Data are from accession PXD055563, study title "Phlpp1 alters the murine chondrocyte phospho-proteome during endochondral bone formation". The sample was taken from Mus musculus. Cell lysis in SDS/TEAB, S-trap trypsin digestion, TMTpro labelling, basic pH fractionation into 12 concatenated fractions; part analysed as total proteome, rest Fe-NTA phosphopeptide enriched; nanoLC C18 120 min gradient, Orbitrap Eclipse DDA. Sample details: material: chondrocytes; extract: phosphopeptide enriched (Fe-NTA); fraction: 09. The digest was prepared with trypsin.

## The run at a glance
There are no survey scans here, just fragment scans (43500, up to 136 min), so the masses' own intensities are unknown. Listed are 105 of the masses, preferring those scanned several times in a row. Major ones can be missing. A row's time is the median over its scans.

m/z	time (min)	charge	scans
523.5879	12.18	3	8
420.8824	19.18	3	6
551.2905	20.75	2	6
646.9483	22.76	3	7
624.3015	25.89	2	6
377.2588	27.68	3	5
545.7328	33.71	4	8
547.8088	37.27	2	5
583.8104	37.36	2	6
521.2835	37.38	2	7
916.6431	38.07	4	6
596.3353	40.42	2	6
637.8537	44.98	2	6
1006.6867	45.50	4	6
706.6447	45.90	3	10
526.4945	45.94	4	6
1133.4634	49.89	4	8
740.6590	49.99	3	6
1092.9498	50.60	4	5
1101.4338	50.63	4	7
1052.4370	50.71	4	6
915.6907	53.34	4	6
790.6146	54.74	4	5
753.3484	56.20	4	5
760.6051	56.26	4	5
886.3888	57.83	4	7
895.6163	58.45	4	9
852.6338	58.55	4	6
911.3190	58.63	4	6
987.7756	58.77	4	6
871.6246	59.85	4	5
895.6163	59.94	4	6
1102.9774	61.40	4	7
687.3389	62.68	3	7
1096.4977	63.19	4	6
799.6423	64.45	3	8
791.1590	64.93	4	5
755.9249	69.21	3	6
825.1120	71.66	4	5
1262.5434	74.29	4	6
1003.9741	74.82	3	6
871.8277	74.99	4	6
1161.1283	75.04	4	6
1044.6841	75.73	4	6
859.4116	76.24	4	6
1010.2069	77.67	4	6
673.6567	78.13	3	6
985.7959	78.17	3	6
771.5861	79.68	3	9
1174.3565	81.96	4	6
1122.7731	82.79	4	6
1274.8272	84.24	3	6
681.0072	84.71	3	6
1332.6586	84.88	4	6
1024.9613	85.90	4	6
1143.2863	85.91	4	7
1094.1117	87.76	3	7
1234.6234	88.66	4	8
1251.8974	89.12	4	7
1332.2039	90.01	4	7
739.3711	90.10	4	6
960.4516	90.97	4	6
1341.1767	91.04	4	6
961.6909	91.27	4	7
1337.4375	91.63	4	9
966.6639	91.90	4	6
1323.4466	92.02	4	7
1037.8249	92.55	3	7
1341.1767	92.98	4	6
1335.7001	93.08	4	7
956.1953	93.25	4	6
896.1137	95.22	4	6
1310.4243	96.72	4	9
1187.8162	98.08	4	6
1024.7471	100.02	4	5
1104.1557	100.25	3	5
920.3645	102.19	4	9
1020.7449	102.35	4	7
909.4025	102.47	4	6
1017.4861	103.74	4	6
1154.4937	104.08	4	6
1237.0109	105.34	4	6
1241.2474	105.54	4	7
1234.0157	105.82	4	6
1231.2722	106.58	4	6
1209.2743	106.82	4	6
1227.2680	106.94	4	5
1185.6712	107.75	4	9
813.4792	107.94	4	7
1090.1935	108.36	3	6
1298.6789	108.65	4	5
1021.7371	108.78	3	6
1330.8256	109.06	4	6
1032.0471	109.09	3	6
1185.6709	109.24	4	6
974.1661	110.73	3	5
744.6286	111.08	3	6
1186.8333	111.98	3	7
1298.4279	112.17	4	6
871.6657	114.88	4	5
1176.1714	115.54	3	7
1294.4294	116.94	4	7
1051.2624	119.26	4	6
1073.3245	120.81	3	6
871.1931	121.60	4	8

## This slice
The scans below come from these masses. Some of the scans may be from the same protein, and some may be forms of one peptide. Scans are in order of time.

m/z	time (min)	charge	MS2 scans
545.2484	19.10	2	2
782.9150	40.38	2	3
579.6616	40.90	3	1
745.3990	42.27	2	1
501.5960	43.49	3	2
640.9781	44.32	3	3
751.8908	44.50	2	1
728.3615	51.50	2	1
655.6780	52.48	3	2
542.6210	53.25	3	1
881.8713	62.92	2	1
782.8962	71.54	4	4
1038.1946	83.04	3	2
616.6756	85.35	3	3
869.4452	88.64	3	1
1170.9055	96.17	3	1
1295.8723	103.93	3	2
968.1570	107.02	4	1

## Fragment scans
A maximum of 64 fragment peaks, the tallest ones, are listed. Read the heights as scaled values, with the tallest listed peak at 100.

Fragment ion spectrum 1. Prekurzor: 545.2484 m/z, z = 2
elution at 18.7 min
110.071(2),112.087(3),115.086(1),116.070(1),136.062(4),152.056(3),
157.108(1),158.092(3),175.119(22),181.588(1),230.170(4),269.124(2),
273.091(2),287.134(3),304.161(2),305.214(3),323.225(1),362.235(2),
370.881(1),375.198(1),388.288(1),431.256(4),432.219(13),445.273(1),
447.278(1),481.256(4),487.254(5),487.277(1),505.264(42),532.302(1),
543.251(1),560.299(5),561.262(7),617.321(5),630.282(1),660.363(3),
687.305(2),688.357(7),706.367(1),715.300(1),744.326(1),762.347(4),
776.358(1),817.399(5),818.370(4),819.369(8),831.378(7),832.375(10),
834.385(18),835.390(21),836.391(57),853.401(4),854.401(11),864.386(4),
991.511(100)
Leading candidate: [TMTpro]-GS[Phospho]EGAER - 99%
From: Proline-rich coiled-coil 2B (Prrc2b, F8WHT3)
Peak annotations: 175.12 y1+; 304.16 y2+; 375.20 y3+; 432.22 y4+; 561.26 y5+; 362.24 b1+; 715.30 b4+; 157.11 y1-H2O+; 158.09 y1-NH3+; 287.13 y2-NH3+; 543.25 y5-H2O+; 431.26 b2-H3PO4+; 560.30 b3-H3PO4+; 617.32 b4-H3PO4+; 688.36 b5-H3PO4+; 817.40 b6-H3PO4+; 630.28 a3+; 687.31 a4+; 112.09 immonium R-NH3; 305.21 cleaved tag

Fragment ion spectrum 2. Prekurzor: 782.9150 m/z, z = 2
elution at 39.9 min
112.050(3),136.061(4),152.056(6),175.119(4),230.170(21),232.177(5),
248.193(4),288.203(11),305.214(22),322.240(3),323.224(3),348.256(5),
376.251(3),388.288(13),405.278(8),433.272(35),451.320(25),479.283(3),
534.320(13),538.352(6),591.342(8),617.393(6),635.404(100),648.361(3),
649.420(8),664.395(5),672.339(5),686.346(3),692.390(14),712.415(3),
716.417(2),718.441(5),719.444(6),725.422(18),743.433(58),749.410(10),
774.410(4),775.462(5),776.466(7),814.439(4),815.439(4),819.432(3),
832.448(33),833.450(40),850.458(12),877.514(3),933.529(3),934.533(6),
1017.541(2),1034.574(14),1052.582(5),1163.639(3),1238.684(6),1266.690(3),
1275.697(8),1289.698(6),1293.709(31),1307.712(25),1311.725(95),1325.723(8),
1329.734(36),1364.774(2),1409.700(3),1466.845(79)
Leading candidate: [TMTpro]-QTGTGT[Phospho]PSK[TMTpro] - 99%
From: Nuclear pore complex protein Nup153 (Nup153, E9Q3G8)
Peak annotations: 451.32 y1+; 538.35 y2+; 635.40 y3+; 433.27 b1+; 534.32 b2+; 591.34 b3+; 692.39 b4+; 749.41 b5+; 617.39 y3-H2O+; 718.44 y4-H3PO4+; 775.46 y5-H3PO4+; 933.53 y7-H3PO4+; 1034.57 y8-H3PO4+; 832.45 b6-H3PO4+; 405.28 a1+; 664.40 a4+; 305.21 cleaved tag

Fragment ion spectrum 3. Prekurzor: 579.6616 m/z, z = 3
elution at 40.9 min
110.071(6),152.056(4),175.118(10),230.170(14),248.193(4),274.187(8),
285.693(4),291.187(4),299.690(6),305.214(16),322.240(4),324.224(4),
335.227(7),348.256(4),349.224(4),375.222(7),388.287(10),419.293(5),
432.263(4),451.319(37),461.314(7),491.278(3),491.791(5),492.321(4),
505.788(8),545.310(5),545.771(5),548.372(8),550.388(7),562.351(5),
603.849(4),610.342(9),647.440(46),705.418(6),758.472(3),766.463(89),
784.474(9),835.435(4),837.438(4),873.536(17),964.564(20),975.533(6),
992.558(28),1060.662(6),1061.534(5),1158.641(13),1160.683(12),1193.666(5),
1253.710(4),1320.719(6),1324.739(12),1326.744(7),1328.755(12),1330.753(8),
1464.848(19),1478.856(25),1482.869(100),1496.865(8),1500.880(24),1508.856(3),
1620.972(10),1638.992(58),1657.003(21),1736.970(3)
Leading candidate: [TMTpro]-RHVS[Phospho]PEPVK[TMTpro] - 99%
From: Proliferation marker protein Ki-67 (Mki67, E9PVX6)
Peak annotations: 451.32 y1+; 550.39 y2+; 647.44 y3+; 324.22 y3++; 873.54 y5+; 461.31 b1+; 299.69 b2++; 349.22 b3++; 545.77 b6++; 758.47 y4-H2O+; 766.46 b4-H3PO4+; 432.26 b5-H3PO4++; 992.56 b6-H3PO4+; 545.31 b7-H3PO4++; 1736.97 precursor+; 110.07 immonium H; 305.21 cleaved tag

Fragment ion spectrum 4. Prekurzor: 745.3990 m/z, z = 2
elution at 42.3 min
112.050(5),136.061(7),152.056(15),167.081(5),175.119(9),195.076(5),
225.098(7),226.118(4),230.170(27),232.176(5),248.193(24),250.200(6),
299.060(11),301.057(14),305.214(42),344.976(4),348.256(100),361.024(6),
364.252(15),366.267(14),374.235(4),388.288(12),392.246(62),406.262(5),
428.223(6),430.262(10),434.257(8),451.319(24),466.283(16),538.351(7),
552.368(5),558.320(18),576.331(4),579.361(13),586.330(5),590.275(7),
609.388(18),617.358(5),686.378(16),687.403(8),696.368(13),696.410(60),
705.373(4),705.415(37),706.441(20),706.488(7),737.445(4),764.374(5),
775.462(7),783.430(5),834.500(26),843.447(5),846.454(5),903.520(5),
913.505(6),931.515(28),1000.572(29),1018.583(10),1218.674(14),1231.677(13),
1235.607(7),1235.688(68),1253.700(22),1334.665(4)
Leading candidate: [TMTpro]-SPQS[Phospho]PASK[TMTpro] - 70%; else [TMTpro]-SPS[Phospho]PQGTK[TMTpro] - 20%
Different peptides fit this precursor.
Peak annotations, taking the likeliest candidate: 451.32 y1+; 538.35 y2+; 609.39 y3+; 706.44 y4+; 392.25 b1+; 617.36 b3+; 775.46 y5-H3PO4+; 428.22 y5-H2O++; 903.52 y6-H3PO4+; 1000.57 y7-H3PO4+; 686.38 b4-H3PO4+; 783.43 b5-H3PO4+; 364.25 a1+; 696.41 precursor-H3PO4++; 305.21 cleaved tag

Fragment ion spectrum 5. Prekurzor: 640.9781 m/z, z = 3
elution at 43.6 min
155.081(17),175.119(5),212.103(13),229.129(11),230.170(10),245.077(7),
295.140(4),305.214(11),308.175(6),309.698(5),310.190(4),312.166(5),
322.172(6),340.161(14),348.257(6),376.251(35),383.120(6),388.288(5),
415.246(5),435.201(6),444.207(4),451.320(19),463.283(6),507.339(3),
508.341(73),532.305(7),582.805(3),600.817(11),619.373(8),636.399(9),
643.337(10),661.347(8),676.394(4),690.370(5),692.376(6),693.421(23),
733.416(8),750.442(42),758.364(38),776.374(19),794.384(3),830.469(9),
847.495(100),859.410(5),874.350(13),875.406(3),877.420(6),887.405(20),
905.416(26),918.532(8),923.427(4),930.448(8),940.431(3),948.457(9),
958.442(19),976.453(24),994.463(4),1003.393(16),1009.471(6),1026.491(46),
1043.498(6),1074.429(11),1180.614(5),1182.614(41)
Leading candidate: [TMTpro]-ASS[Phospho]EDEAPGGQGK[TMTpro] - 98%
From: Retinoic acid receptor gamma (Rarg, P18911)
Peak annotations: 451.32 y1+; 508.34 y2+; 636.40 y3+; 693.42 y4+; 750.44 y5+; 847.50 y6+; 918.53 y7+; 376.25 b1+; 463.28 b2+; 874.35 b5+; 1003.39 b6+; 1074.43 b7+; 619.37 y3-NH3+; 310.19 y3-NH3++; 676.39 y4-NH3+; 733.42 y5-NH3+; 830.47 y6-NH3+; 532.31 b3-H3PO4+; 661.35 b4-H3PO4+; 776.37 b5-H3PO4+; 905.42 b6-H3PO4+; 976.45 b7-H3PO4+; 348.26 a1+; 155.08 internal-PG; 212.10 internal-PGG; 245.08 internal-ED; 340.16 internal-PGGQ; 305.21 cleaved tag

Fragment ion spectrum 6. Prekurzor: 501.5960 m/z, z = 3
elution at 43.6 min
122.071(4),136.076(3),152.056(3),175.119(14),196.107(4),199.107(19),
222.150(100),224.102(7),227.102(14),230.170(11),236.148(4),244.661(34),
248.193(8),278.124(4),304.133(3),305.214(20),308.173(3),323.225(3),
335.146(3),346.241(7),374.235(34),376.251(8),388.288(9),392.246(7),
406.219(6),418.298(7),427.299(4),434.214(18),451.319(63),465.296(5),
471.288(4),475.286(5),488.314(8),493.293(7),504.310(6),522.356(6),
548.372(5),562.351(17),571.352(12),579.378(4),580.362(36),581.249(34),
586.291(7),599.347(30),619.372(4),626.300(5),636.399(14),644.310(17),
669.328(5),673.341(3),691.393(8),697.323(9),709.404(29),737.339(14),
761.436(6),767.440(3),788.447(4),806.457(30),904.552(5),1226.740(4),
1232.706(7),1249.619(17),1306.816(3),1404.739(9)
Leading candidate: [TMTpro]-S[Phospho]PQPEEK[TMTpro] - 99%
From: Proliferation marker protein Ki-67 (Mki67, E9PVX6)
Peak annotations: 451.32 y1+; 580.36 y2+; 709.40 y3+; 806.46 y4+; 697.32 b3+; 562.35 y2-H2O+; 691.39 y3-H2O+; 788.45 y4-H2O+; 471.29 b2-H3PO4+; 599.35 b3-H3PO4+; 669.33 a3+; 305.21 cleaved tag

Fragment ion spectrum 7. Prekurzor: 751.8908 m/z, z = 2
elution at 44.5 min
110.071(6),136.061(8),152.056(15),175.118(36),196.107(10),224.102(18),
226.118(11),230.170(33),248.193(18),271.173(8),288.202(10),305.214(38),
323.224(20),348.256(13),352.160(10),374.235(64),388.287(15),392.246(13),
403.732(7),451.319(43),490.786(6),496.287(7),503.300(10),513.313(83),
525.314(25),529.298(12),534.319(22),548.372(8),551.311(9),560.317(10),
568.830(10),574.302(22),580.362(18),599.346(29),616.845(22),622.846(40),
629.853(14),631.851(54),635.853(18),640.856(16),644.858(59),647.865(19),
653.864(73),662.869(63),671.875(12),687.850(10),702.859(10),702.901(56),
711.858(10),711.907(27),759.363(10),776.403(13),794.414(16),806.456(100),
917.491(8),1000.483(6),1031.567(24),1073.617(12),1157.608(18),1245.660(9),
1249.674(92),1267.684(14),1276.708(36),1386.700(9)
The same neutral mass as scan 6, at another charge. Shared peaks include scan 6's y1+, y2+ and y4+.
Leading candidate: [TMTpro]-S[Phospho]PQPEEK[TMTpro] - 95%
From: Proliferation marker protein Ki-67 (Mki67, E9PVX6)
Peak annotations: 451.32 y1+; 580.36 y2+; 806.46 y4+; 403.73 y4++; 1031.57 y6+; 917.49 y5-NH3+; 599.35 b3-H3PO4+; 702.90 precursor-H3PO4++; 305.21 cleaved tag

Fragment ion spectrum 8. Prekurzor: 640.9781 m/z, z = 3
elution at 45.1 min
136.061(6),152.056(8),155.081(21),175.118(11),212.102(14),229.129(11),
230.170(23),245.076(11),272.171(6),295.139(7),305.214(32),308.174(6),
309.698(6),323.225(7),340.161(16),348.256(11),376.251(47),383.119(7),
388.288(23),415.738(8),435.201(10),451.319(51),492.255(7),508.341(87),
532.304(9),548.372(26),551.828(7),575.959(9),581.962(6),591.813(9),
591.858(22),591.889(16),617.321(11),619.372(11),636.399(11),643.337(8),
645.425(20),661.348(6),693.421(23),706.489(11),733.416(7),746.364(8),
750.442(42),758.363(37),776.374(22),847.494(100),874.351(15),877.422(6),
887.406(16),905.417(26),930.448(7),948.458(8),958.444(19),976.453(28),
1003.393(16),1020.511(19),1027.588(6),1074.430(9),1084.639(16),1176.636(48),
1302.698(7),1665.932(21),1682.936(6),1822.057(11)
Same precursor as scan 5. The peaks in common include that scan's b6+, b7+, y1+, y2+, y3+, y4+, y5+ and y6+.
Leading candidate: [TMTpro]-ASS[Phospho]EDEAPGGQGK[TMTpro] - 75%; else [TMTpro]-AS[Phospho]SEDEAPGGQGK[TMTpro] - 25%
The peaks do not settle the modification site.
From: Retinoic acid receptor gamma (Rarg, P18911)
Peak annotations, taking the likeliest candidate: 451.32 y1+; 508.34 y2+; 636.40 y3+; 693.42 y4+; 750.44 y5+; 847.49 y6+; 376.25 b1+; 874.35 b5+; 1003.39 b6+; 1074.43 b7+; 619.37 y3-NH3+; 733.42 y5-NH3+; 415.74 y6-NH3++; 532.30 b3-H3PO4+; 661.35 b4-H3PO4+; 776.37 b5-H3PO4+; 905.42 b6-H3PO4+; 976.45 b7-H3PO4+; 348.26 a1+; 155.08 internal-PG; 212.10 internal-PGG; 245.08 internal-ED; 340.16 internal-PGGQ; 305.21 cleaved tag

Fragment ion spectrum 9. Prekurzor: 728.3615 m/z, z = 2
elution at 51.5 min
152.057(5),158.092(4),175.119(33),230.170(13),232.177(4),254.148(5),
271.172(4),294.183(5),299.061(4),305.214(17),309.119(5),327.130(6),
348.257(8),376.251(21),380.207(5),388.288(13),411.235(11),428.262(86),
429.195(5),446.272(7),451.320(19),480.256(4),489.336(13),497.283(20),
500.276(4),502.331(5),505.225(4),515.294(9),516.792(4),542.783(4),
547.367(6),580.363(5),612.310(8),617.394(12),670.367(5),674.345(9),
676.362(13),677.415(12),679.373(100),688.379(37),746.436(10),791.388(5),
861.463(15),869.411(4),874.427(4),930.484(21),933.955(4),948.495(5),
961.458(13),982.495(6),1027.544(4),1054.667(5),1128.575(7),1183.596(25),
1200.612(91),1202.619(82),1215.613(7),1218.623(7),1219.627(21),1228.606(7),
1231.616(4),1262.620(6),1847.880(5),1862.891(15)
Leading candidate: [TMTpro]-ALQEDS[Phospho]PGVR - 99%
From: Zinc finger protein 32 (Znf32, Q80V23)
Peak annotations: 175.12 y1+; 428.26 y4+; 376.25 b1+; 489.34 b2+; 617.39 b3+; 746.44 b4+; 861.46 b5+; 158.09 y1-NH3+; 411.24 y4-NH3+; 497.28 y5-H3PO4+; 612.31 y6-H3PO4+; 869.41 y8-H3PO4+; 982.50 y9-H3PO4+; 930.48 b6-H3PO4+; 1027.54 b7-H3PO4+; 348.26 a1+; 679.37 precursor-H3PO4++; 254.15 internal-PGV; 305.21 cleaved tag

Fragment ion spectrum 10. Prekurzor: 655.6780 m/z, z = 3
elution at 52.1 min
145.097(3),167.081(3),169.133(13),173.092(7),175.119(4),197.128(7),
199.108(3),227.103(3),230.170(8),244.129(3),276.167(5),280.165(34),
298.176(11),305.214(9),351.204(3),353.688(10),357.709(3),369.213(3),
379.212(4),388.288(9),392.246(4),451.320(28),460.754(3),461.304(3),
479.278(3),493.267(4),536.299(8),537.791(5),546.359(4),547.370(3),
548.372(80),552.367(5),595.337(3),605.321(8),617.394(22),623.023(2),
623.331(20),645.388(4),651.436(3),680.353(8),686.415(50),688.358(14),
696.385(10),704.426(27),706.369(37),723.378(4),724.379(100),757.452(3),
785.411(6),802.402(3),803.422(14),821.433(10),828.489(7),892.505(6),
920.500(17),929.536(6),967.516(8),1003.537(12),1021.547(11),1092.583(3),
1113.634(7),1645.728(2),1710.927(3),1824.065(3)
Leading candidate: [TMTpro]-SSGSTPVTAASS[Phospho]PK[TMTpro] - 95%
From: Proliferation marker protein Ki-67 (Mki67, E9PVX6)
Peak annotations: 451.32 y1+; 548.37 y2+; 802.40 y4+; 392.25 b1+; 479.28 b2+; 536.30 b3+; 623.33 b4+; 724.38 b5+; 821.43 b6+; 920.50 b7+; 1021.55 b8+; 1092.58 b9+; 617.39 y3-H3PO4+; 704.43 y4-H3PO4+; 605.32 b4-H2O+; 706.37 b5-H2O+; 803.42 b6-H2O+; 1003.54 b8-H2O+; 595.34 a4+; 696.39 a5+; 892.51 a7+; 623.02 precursor-H3PO4+++; 145.10 internal-TA-CO; 169.13 internal-PV-CO; 173.09 internal-TA; 197.13 internal-PV; 199.11 internal-TP; 244.13 internal-TAA; 280.17 internal-TPV-H2O; 298.18 internal-TPV; 369.21 internal-PVTA; 305.21 cleaved tag

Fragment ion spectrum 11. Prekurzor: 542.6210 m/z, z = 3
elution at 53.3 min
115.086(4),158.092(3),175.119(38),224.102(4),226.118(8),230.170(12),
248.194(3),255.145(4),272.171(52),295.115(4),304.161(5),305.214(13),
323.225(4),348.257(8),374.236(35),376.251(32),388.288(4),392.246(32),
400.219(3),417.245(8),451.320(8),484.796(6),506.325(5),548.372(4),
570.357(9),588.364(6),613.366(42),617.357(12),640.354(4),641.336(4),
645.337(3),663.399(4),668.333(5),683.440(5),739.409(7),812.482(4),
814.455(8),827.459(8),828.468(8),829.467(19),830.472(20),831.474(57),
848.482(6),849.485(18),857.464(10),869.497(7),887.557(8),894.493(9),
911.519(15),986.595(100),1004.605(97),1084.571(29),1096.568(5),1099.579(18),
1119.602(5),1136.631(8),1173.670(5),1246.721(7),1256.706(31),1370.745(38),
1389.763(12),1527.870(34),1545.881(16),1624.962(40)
Leading candidate: [TMTpro]-SPQPGFVRT[Phospho]PR - 99%
From: Proliferation marker protein Ki-67 (Mki67, E9PVX6)
Peak annotations: 175.12 y1+; 272.17 y2+; 392.25 b1+; 617.36 b3+; 1173.67 b8+; 158.09 y1-NH3+; 255.15 y2-NH3+; 911.52 y8-H3PO4+; 1136.63 y10-H3PO4+; 1256.71 b9-H3PO4+; 305.21 cleaved tag

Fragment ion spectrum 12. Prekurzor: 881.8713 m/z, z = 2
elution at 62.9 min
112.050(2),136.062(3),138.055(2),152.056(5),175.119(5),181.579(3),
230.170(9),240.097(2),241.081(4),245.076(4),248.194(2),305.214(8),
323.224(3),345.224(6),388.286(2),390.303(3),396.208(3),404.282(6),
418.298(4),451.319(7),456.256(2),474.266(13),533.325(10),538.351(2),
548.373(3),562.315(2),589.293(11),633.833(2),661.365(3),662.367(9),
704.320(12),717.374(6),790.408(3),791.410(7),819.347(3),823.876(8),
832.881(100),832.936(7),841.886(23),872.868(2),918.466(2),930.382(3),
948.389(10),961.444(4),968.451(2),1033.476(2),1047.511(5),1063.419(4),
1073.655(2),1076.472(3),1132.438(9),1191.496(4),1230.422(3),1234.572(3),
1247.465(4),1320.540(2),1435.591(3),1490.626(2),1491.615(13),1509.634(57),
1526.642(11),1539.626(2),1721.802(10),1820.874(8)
Leading candidate: [TMTpro]-LDS[Phospho]DEDDDELGR - 99%
From: 116 kDa U5 small nuclear ribonucleoprotein component (Eftud2, O08810)
Peak annotations: 175.12 y1+; 345.22 y3+; 474.27 y4+; 589.29 y5+; 704.32 y6+; 819.35 y7+; 948.39 y8+; 1063.42 y9+; 1230.42 y10+; 418.30 b1+; 533.33 b2+; 456.26 y4-H2O+; 930.38 y8-H2O+; 1132.44 y10-H3PO4+; 1247.47 y11-H3PO4+; 717.37 b4-H3PO4+; 961.44 b6-H3PO4+; 1076.47 b7-H3PO4+; 1191.50 b8-H3PO4+; 1320.54 b9-H3PO4+; 390.30 a1+; 832.88 precursor-H3PO4++; 872.87 precursor-H2O++; 245.08 internal-DE; 305.21 cleaved tag

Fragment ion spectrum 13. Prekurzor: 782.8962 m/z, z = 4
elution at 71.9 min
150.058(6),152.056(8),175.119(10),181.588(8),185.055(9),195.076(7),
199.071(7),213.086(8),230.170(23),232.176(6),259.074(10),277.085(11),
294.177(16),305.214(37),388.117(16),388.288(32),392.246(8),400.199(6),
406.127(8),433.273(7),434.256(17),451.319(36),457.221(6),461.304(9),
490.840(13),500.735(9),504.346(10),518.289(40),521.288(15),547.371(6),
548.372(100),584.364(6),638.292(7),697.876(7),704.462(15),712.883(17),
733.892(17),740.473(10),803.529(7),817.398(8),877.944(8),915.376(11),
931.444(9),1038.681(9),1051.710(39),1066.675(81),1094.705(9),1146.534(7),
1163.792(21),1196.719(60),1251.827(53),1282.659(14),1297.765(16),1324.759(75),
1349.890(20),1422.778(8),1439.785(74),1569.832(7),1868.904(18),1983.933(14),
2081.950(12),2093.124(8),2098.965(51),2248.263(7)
Leading candidate: [TMTpro]-SGS[Phospho]PSDNSGAEEM[Oxidation]EVSLAK[TMTpro]PK[TMTpro] - 98%
From: RAC-alpha serine/threonine-protein kinase (Akt1, P31750)
Peak annotations: 451.32 y1+; 548.37 y2+; 490.84 y3++; 1051.71 y4+; 1251.83 y6+; 740.47 y8++; 392.25 b1+; 915.38 b6+; 518.29 b3-H3PO4+; 817.40 b6-H3PO4+; 931.44 b7-H3PO4+; 1146.53 b10-H3PO4+; 388.12 internal-EEM[Oxidation]-H2O; 406.13 internal-EEM[Oxidation]; 704.46 internal-SLAK[TMTpro]; 305.21 cleaved tag

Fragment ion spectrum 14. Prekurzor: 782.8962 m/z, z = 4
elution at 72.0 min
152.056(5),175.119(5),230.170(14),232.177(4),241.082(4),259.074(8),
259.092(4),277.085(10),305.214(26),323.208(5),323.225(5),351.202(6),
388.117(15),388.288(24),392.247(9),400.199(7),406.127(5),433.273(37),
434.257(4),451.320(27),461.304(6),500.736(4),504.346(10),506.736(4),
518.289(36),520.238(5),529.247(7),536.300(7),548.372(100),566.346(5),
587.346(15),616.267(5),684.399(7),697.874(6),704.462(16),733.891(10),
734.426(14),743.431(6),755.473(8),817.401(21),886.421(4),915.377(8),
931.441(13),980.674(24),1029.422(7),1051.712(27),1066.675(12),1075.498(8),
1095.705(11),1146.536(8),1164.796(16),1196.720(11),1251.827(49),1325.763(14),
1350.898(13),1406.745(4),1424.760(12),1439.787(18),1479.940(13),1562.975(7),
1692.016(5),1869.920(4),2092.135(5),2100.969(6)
Same precursor as scan 13 and at about the same time. Recurring here: scan 13's b1+, b6+, y1+, y2+, y4+ and y6+.
Leading candidate: [TMTpro]-SGS[Phospho]PSDNSGAEEM[Oxidation]EVSLAK[TMTpro]PK[TMTpro] - 90%; else [TMTpro]-SGSPS[Phospho]DNSGAEEM[Oxidation]EVSLAK[TMTpro]PK[TMTpro] - 5%
The peaks do not settle the modification site.
From: RAC-alpha serine/threonine-protein kinase (Akt1, P31750)
Peak annotations, taking the likeliest candidate: 451.32 y1+; 548.37 y2+; 980.67 y3+; 1051.71 y4+; 1164.80 y5+; 1251.83 y6+; 1350.90 y7+; 1479.94 y8+; 392.25 b1+; 616.27 b3+; 915.38 b6+; 1029.42 b7+; 1562.98 y9-CH4SO+; 1692.02 y10-CH4SO+; 518.29 b3-H3PO4+; 817.40 b6-H3PO4+; 931.44 b7-H3PO4+; 1075.50 b9-H3PO4+; 1146.54 b10-H3PO4+; 241.08 internal-EE-H2O; 259.07 internal-EM[Oxidation]-H2O; 259.09 internal-EE; 277.09 internal-EM[Oxidation]; 388.12 internal-EEM[Oxidation]-H2O; 406.13 internal-EEM[Oxidation]; 504.35 internal-AK[TMTpro]; 704.46 internal-SLAK[TMTpro]; 305.21 cleaved tag

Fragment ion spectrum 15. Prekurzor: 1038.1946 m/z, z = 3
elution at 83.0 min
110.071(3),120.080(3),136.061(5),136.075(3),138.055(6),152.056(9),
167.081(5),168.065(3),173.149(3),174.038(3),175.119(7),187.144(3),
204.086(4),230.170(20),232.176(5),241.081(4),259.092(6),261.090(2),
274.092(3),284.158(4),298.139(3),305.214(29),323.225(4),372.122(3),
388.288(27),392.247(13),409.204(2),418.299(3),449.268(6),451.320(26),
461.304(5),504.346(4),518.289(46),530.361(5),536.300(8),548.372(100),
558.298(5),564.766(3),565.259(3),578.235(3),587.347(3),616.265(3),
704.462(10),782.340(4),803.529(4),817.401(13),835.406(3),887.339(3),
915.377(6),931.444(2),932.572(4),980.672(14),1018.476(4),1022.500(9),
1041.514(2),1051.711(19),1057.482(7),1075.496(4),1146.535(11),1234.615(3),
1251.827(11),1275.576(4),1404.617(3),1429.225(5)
Compared with scan 13, the neutral mass is about 15.99 Da lighter. Recurring here: scan 13's b1+, b6+, y1+, y2+, y4+ and y6+.
Leading candidate: [TMTpro]-SGS[Phospho]PSDNSGAEEMEVSLAK[TMTpro]PK[TMTpro] - 95%
From: RAC-alpha serine/threonine-protein kinase (Akt1, P31750)
Peak annotations: 451.32 y1+; 548.37 y2+; 980.67 y3+; 1051.71 y4+; 1251.83 y6+; 392.25 b1+; 449.27 b2+; 616.27 b3+; 915.38 b6+; 530.36 y2-H2O+; 518.29 b3-H3PO4+; 782.34 b5-H2O+; 817.40 b6-H3PO4+; 931.44 b7-H3PO4+; 1018.48 b8-H3PO4+; 1075.50 b9-H3PO4+; 1146.54 b10-H3PO4+; 1275.58 b11-H3PO4+; 1404.62 b12-H3PO4+; 241.08 internal-EE-H2O; 259.09 internal-EE; 261.09 internal-EM; 504.35 internal-AK[TMTpro]; 704.46 internal-SLAK[TMTpro]; 305.21 cleaved tag

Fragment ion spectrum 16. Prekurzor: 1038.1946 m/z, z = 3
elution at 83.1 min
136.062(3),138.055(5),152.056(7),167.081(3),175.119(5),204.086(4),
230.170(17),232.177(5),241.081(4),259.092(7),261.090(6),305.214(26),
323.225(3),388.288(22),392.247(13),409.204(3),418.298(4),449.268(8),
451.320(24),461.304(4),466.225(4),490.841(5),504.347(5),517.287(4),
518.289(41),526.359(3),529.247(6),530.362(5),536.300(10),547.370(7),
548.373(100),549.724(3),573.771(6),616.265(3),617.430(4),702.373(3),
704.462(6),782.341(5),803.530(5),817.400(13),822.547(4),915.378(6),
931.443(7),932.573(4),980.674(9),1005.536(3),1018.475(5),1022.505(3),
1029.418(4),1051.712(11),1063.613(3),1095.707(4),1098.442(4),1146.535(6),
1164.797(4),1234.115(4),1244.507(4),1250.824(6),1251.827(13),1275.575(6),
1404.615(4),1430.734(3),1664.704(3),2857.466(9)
Same precursor as scan 15 and at about the same time. Recurring here: that scan's b2+, b3+, b6+, y1+, y2+, y3+, y4+ and y6+.
Leading candidate: [TMTpro]-SGS[Phospho]PSDNSGAEEMEVSLAK[TMTpro]PK[TMTpro] - 98%
From: RAC-alpha serine/threonine-protein kinase (Akt1, P31750)
Peak annotations: 451.32 y1+; 548.37 y2+; 980.67 y3+; 490.84 y3++; 1051.71 y4+; 526.36 y4++; 1164.80 y5+; 1251.83 y6+; 392.25 b1+; 449.27 b2+; 616.27 b3+; 915.38 b6+; 1029.42 b7+; 1244.51 b10+; 530.36 y2-H2O+; 518.29 b3-H3PO4+; 702.37 b5-H3PO4+; 782.34 b5-H2O+; 817.40 b6-H3PO4+; 931.44 b7-H3PO4+; 1018.48 b8-H3PO4+; 1098.44 b8-H2O+; 1146.54 b10-H3PO4+; 1275.58 b11-H3PO4+; 1404.62 b12-H3PO4+; 1664.70 b14-H3PO4+; 1234.12 b19-H3PO4++; 1005.54 precursor-H3PO4+++; 241.08 internal-EE-H2O; 259.09 internal-EE; 261.09 internal-EM; 504.35 internal-AK[TMTpro]; 617.43 internal-LAK[TMTpro]; 704.46 internal-SLAK[TMTpro]; 305.21 cleaved tag

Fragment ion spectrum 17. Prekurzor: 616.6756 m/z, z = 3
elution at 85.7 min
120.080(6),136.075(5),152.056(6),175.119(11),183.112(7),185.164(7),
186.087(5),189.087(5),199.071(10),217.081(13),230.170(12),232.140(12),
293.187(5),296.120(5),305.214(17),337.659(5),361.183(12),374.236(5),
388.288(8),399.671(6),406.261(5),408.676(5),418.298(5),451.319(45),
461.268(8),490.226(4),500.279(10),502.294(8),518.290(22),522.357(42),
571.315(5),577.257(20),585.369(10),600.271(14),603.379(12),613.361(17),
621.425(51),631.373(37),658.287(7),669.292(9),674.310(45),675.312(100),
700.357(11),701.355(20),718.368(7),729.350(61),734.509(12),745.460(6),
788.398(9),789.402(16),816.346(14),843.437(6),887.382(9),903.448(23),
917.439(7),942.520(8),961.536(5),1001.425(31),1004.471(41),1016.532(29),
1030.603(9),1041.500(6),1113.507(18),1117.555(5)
Leading candidate: [TMTpro]-S[Phospho]GASEANLIVAK[TMTpro] - 99%
From: Proliferation marker protein Ki-67 (Mki67, E9PVX6)
Peak annotations: 451.32 y1+; 522.36 y2+; 621.43 y3+; 734.51 y4+; 600.27 b3+; 816.35 b5+; 887.38 b6+; 1001.43 b7+; 502.29 b3-H3PO4+; 669.29 b4-H2O+; 718.37 b5-H3PO4+; 789.40 b6-H3PO4+; 903.45 b7-H3PO4+; 1016.53 b8-H3PO4+; 305.21 cleaved tag

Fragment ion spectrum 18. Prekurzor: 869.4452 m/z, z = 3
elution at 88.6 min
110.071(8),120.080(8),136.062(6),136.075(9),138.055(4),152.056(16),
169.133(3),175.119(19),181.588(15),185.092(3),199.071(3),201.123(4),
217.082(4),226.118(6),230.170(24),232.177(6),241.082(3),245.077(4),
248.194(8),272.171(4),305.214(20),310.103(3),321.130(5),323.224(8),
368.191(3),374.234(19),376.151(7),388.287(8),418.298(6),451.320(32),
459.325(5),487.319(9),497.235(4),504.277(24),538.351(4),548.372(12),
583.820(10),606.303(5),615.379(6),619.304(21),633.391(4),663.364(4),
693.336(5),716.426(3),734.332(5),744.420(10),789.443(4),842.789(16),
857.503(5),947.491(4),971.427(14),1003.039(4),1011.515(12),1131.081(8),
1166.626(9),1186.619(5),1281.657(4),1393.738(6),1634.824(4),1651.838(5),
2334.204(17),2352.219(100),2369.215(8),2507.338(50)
Leading candidate: [TMTpro]-S[Phospho]IQEIQELDK[TMTpro]DDESLR - 99%
From: Rho GDP-dissociation inhibitor 1 (Arhgdia, Q99PT1)
Peak annotations: 175.12 y1+; 504.28 y4+; 619.30 y5+; 734.33 y6+; 1166.63 y7+; 583.82 y7++; 1281.66 y8+; 1651.84 y11+; 947.49 y13++; 1011.52 y14++; 1634.82 y11-NH3+; 487.32 b2-H3PO4+; 615.38 b3-H3PO4+; 744.42 b4-H3PO4+; 857.50 b5-H3PO4+; 1003.04 b12-H3PO4++; 663.36 internal-DK[TMTpro]D; 305.21 cleaved tag

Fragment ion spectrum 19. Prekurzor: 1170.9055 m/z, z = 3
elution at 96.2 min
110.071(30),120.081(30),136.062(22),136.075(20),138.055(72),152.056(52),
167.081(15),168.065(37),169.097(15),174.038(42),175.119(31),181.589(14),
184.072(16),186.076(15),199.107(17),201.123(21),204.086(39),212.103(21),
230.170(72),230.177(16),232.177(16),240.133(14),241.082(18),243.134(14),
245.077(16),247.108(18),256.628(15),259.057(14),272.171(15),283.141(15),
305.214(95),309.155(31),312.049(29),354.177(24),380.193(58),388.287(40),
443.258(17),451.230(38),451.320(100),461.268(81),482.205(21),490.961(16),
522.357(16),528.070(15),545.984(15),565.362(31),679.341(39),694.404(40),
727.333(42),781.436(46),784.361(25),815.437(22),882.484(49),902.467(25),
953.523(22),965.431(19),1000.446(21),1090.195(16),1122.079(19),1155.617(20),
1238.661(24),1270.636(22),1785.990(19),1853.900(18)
Leading candidate: [TMTpro]-SS[Phospho]PAGFSFGAGVNNPPNAAIDTTATSENK[TMTpro] - 85%; else another sequence or form - 15%
From: Nuclear pore complex protein Nup153 (Nup153, E9Q3G8)
Peak annotations: 451.32 y1+; 565.36 y2+; 694.40 y3+; 781.44 y4+; 882.48 y5+; 953.52 y6+; 1155.62 y8+; 1270.64 y9+; 727.33 b4+; 784.36 b5+; 461.27 b2-H3PO4+; 1000.45 b7-H2O+; 283.14 internal-PNA; 309.16 internal-NPP; 354.18 internal-PNAA; 380.19 internal-PPNA; 451.23 internal-PPNAA; 120.08 immonium F; 305.21 cleaved tag

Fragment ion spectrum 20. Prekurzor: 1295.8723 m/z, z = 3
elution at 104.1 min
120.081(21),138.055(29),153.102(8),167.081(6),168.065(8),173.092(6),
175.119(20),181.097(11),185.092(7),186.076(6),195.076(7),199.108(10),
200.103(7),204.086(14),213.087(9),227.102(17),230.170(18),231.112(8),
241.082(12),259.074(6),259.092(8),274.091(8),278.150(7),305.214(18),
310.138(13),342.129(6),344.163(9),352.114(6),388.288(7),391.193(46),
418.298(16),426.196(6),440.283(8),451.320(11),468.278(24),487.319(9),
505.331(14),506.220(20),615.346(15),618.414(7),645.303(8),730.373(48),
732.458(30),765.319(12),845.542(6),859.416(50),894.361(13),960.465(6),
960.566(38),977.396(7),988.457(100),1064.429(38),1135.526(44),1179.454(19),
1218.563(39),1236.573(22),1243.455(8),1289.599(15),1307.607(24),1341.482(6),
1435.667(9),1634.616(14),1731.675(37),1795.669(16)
Leading candidate: [TMTpro]-YFDEEFTAQM[Oxidation]ITIT[Phospho]PPDQDDSM[Oxidation]EC[Carbamidomethyl]VDSER - 85%; else [TMTpro]-YFDEEFTAQM[Oxidation]IT[Phospho]ITPPDQDDSM[Oxidation]EC[Carbamidomethyl]VDSER - 15%
The peaks do not settle the modification site.
From: RAC-alpha serine/threonine-protein kinase (Akt1, P31750)
Peak annotations, taking the likeliest candidate: 175.12 y1+; 391.19 y3+; 506.22 y4+; 765.32 y6+; 894.36 y7+; 1243.46 y10+; 1795.67 y15+; 468.28 b1+; 615.35 b2+; 730.37 b3+; 859.42 b4+; 988.46 b5+; 1135.53 b6+; 1236.57 b7+; 1307.61 b8+; 1435.67 b9+; 977.40 y8-CH4SO+; 1064.43 y9-CH4SO+; 1179.45 y10-CH4SO+; 1634.62 y14-CH4SO+; 1731.68 y15-CH4SO+; 1218.56 b7-H2O+; 1289.60 b8-H2O+; 440.28 a1+; 960.47 a5+; 173.09 internal-TA; 185.09 internal-PD-CO; 200.10 internal-AQ; 213.09 internal-PD; 241.08 internal-EE-H2O; 259.09 internal-EE; 310.14 internal-PPD; 120.08 immonium F; 305.21 cleaved tag

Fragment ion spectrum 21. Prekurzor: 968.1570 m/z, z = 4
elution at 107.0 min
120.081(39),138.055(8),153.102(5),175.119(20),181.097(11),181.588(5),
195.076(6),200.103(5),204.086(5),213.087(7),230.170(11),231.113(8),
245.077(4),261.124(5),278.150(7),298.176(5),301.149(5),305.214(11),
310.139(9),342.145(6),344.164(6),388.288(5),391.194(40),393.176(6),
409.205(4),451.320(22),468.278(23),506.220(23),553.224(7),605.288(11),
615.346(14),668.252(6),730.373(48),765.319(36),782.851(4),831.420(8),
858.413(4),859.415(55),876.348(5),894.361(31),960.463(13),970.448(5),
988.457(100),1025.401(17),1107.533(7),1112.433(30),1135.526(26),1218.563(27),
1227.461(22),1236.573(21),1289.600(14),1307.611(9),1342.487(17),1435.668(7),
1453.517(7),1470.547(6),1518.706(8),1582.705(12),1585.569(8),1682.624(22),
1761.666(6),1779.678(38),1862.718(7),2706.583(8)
Compared with scan 20, this peptide measures about 16.00 Da lighter. The peaks in common include that scan's b7+, b8+, b9+, y1+, y3+, y4+, y6+ and y7+. Shifted by that mass: scan 20's y10+ to 1227.46, y15+ to 1779.68.
Leading candidate: [TMTpro]-YFDEEFTAQM[Oxidation]ITIT[Phospho]PPDQDDSMEC[Carbamidomethyl]VDSER - 85%; else [TMTpro]-YFDEEFTAQM[Oxidation]IT[Phospho]ITPPDQDDSMEC[Carbamidomethyl]VDSER - 15%
The peaks do not settle the modification site.
From: RAC-alpha serine/threonine-protein kinase (Akt1, P31750)
Peak annotations, taking the likeliest candidate: 175.12 y1+; 391.19 y3+; 506.22 y4+; 605.29 y5+; 765.32 y6+; 894.36 y7+; 1025.40 y8+; 1112.43 y9+; 1227.46 y10+; 1342.49 y11+; 1470.55 y12+; 1585.57 y13+; 1682.62 y14+; 1779.68 y15+; 468.28 b1+; 615.35 b2+; 730.37 b3+; 859.42 b4+; 988.46 b5+; 1135.53 b6+; 1236.57 b7+; 1307.61 b8+; 1435.67 b9+; 1582.71 b10+; 876.35 y7-H2O+; 1453.52 y12-NH3+; 1761.67 y15-H2O+; 1862.72 y16-H3PO4+; 970.45 b5-H2O+; 1218.56 b7-H2O+; 1289.60 b8-H2O+; 1518.71 b10-CH4SO+; 831.42 a4+; 960.46 a5+; 1107.53 a6+; 200.10 internal-AQ; 213.09 internal-PD; 245.08 internal-DE; 261.12 internal-M[Oxidation]I; 301.15 internal-TAQ; 310.14 internal-PPD; 553.22 internal-PPDQD; 668.25 internal-PPDQDD; 120.08 immonium F; 305.21 cleaved tag

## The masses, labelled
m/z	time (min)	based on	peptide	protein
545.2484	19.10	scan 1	[TMTpro]-GS[Phospho]EGAER	Prrc2b
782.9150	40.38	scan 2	[TMTpro]-QTGTGT[Phospho]PSK[TMTpro]	Nup153
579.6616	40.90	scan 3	[TMTpro]-RHVS[Phospho]PEPVK[TMTpro]	Mki67
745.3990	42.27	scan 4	[TMTpro]-SPQS[Phospho]PASK[TMTpro] (uncertain)	-
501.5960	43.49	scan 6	[TMTpro]-S[Phospho]PQPEEK[TMTpro]	Mki67
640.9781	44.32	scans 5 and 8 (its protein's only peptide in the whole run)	[TMTpro]-ASS[Phospho]EDEAPGGQGK[TMTpro]	Rarg (rests on one peptide)
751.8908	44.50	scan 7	[TMTpro]-S[Phospho]PQPEEK[TMTpro]	Mki67
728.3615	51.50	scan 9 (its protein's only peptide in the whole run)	[TMTpro]-ALQEDS[Phospho]PGVR	Znf32 (rests on one peptide)
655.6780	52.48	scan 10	[TMTpro]-SSGSTPVTAASS[Phospho]PK[TMTpro]	Mki67
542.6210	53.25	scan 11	[TMTpro]-SPQPGFVRT[Phospho]PR	Mki67
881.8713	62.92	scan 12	[TMTpro]-LDS[Phospho]DEDDDELGR	Eftud2
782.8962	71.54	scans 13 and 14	[TMTpro]-SGS[Phospho]PSDNSGAEEM[Oxidation]EVSLAK[TMTpro]PK[TMTpro]	Akt1
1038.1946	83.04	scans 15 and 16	[TMTpro]-SGS[Phospho]PSDNSGAEEMEVSLAK[TMTpro]PK[TMTpro]	Akt1
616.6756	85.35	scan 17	[TMTpro]-S[Phospho]GASEANLIVAK[TMTpro]	Mki67
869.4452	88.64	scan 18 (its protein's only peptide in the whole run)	[TMTpro]-S[Phospho]IQEIQELDK[TMTpro]DDESLR	Arhgdia (rests on one peptide)
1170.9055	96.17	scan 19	[TMTpro]-SS[Phospho]PAGFSFGAGVNNPPNAAIDTTATSENK[TMTpro]	Nup153
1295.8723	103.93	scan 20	[TMTpro]-YFDEEFTAQM[Oxidation]ITIT[Phospho]PPDQDDSM[Oxidation]EC[Carbamidomethyl]VDSER (site uncertain)	Akt1
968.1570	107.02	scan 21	[TMTpro]-YFDEEFTAQM[Oxidation]ITIT[Phospho]PPDQDDSMEC[Carbamidomethyl]VDSER (site uncertain)	Akt1

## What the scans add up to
- Scans 2 and 19: 2 peptides of Nuclear pore complex protein Nup153 (Nup153, E9Q3G8). These scans cover residues 690-698 and 1006-1034 of its 1462 residues.
- Scans 3, 6, 7, 10, 11 and 17: 5 peptides of Proliferation marker protein Ki-67 (Mki67, E9PVX6). These scans cover residues 276-289, 588-599, 1704-1714, 2649-2655 and 2977-2985 of its 3177 residues.
- Scans 13, 14, 15, 16, 20 and 21: 2 peptides of RAC-alpha serine/threonine-protein kinase (Akt1, P31750). These scans cover residues 122-142 and 437-465 of its 480 residues.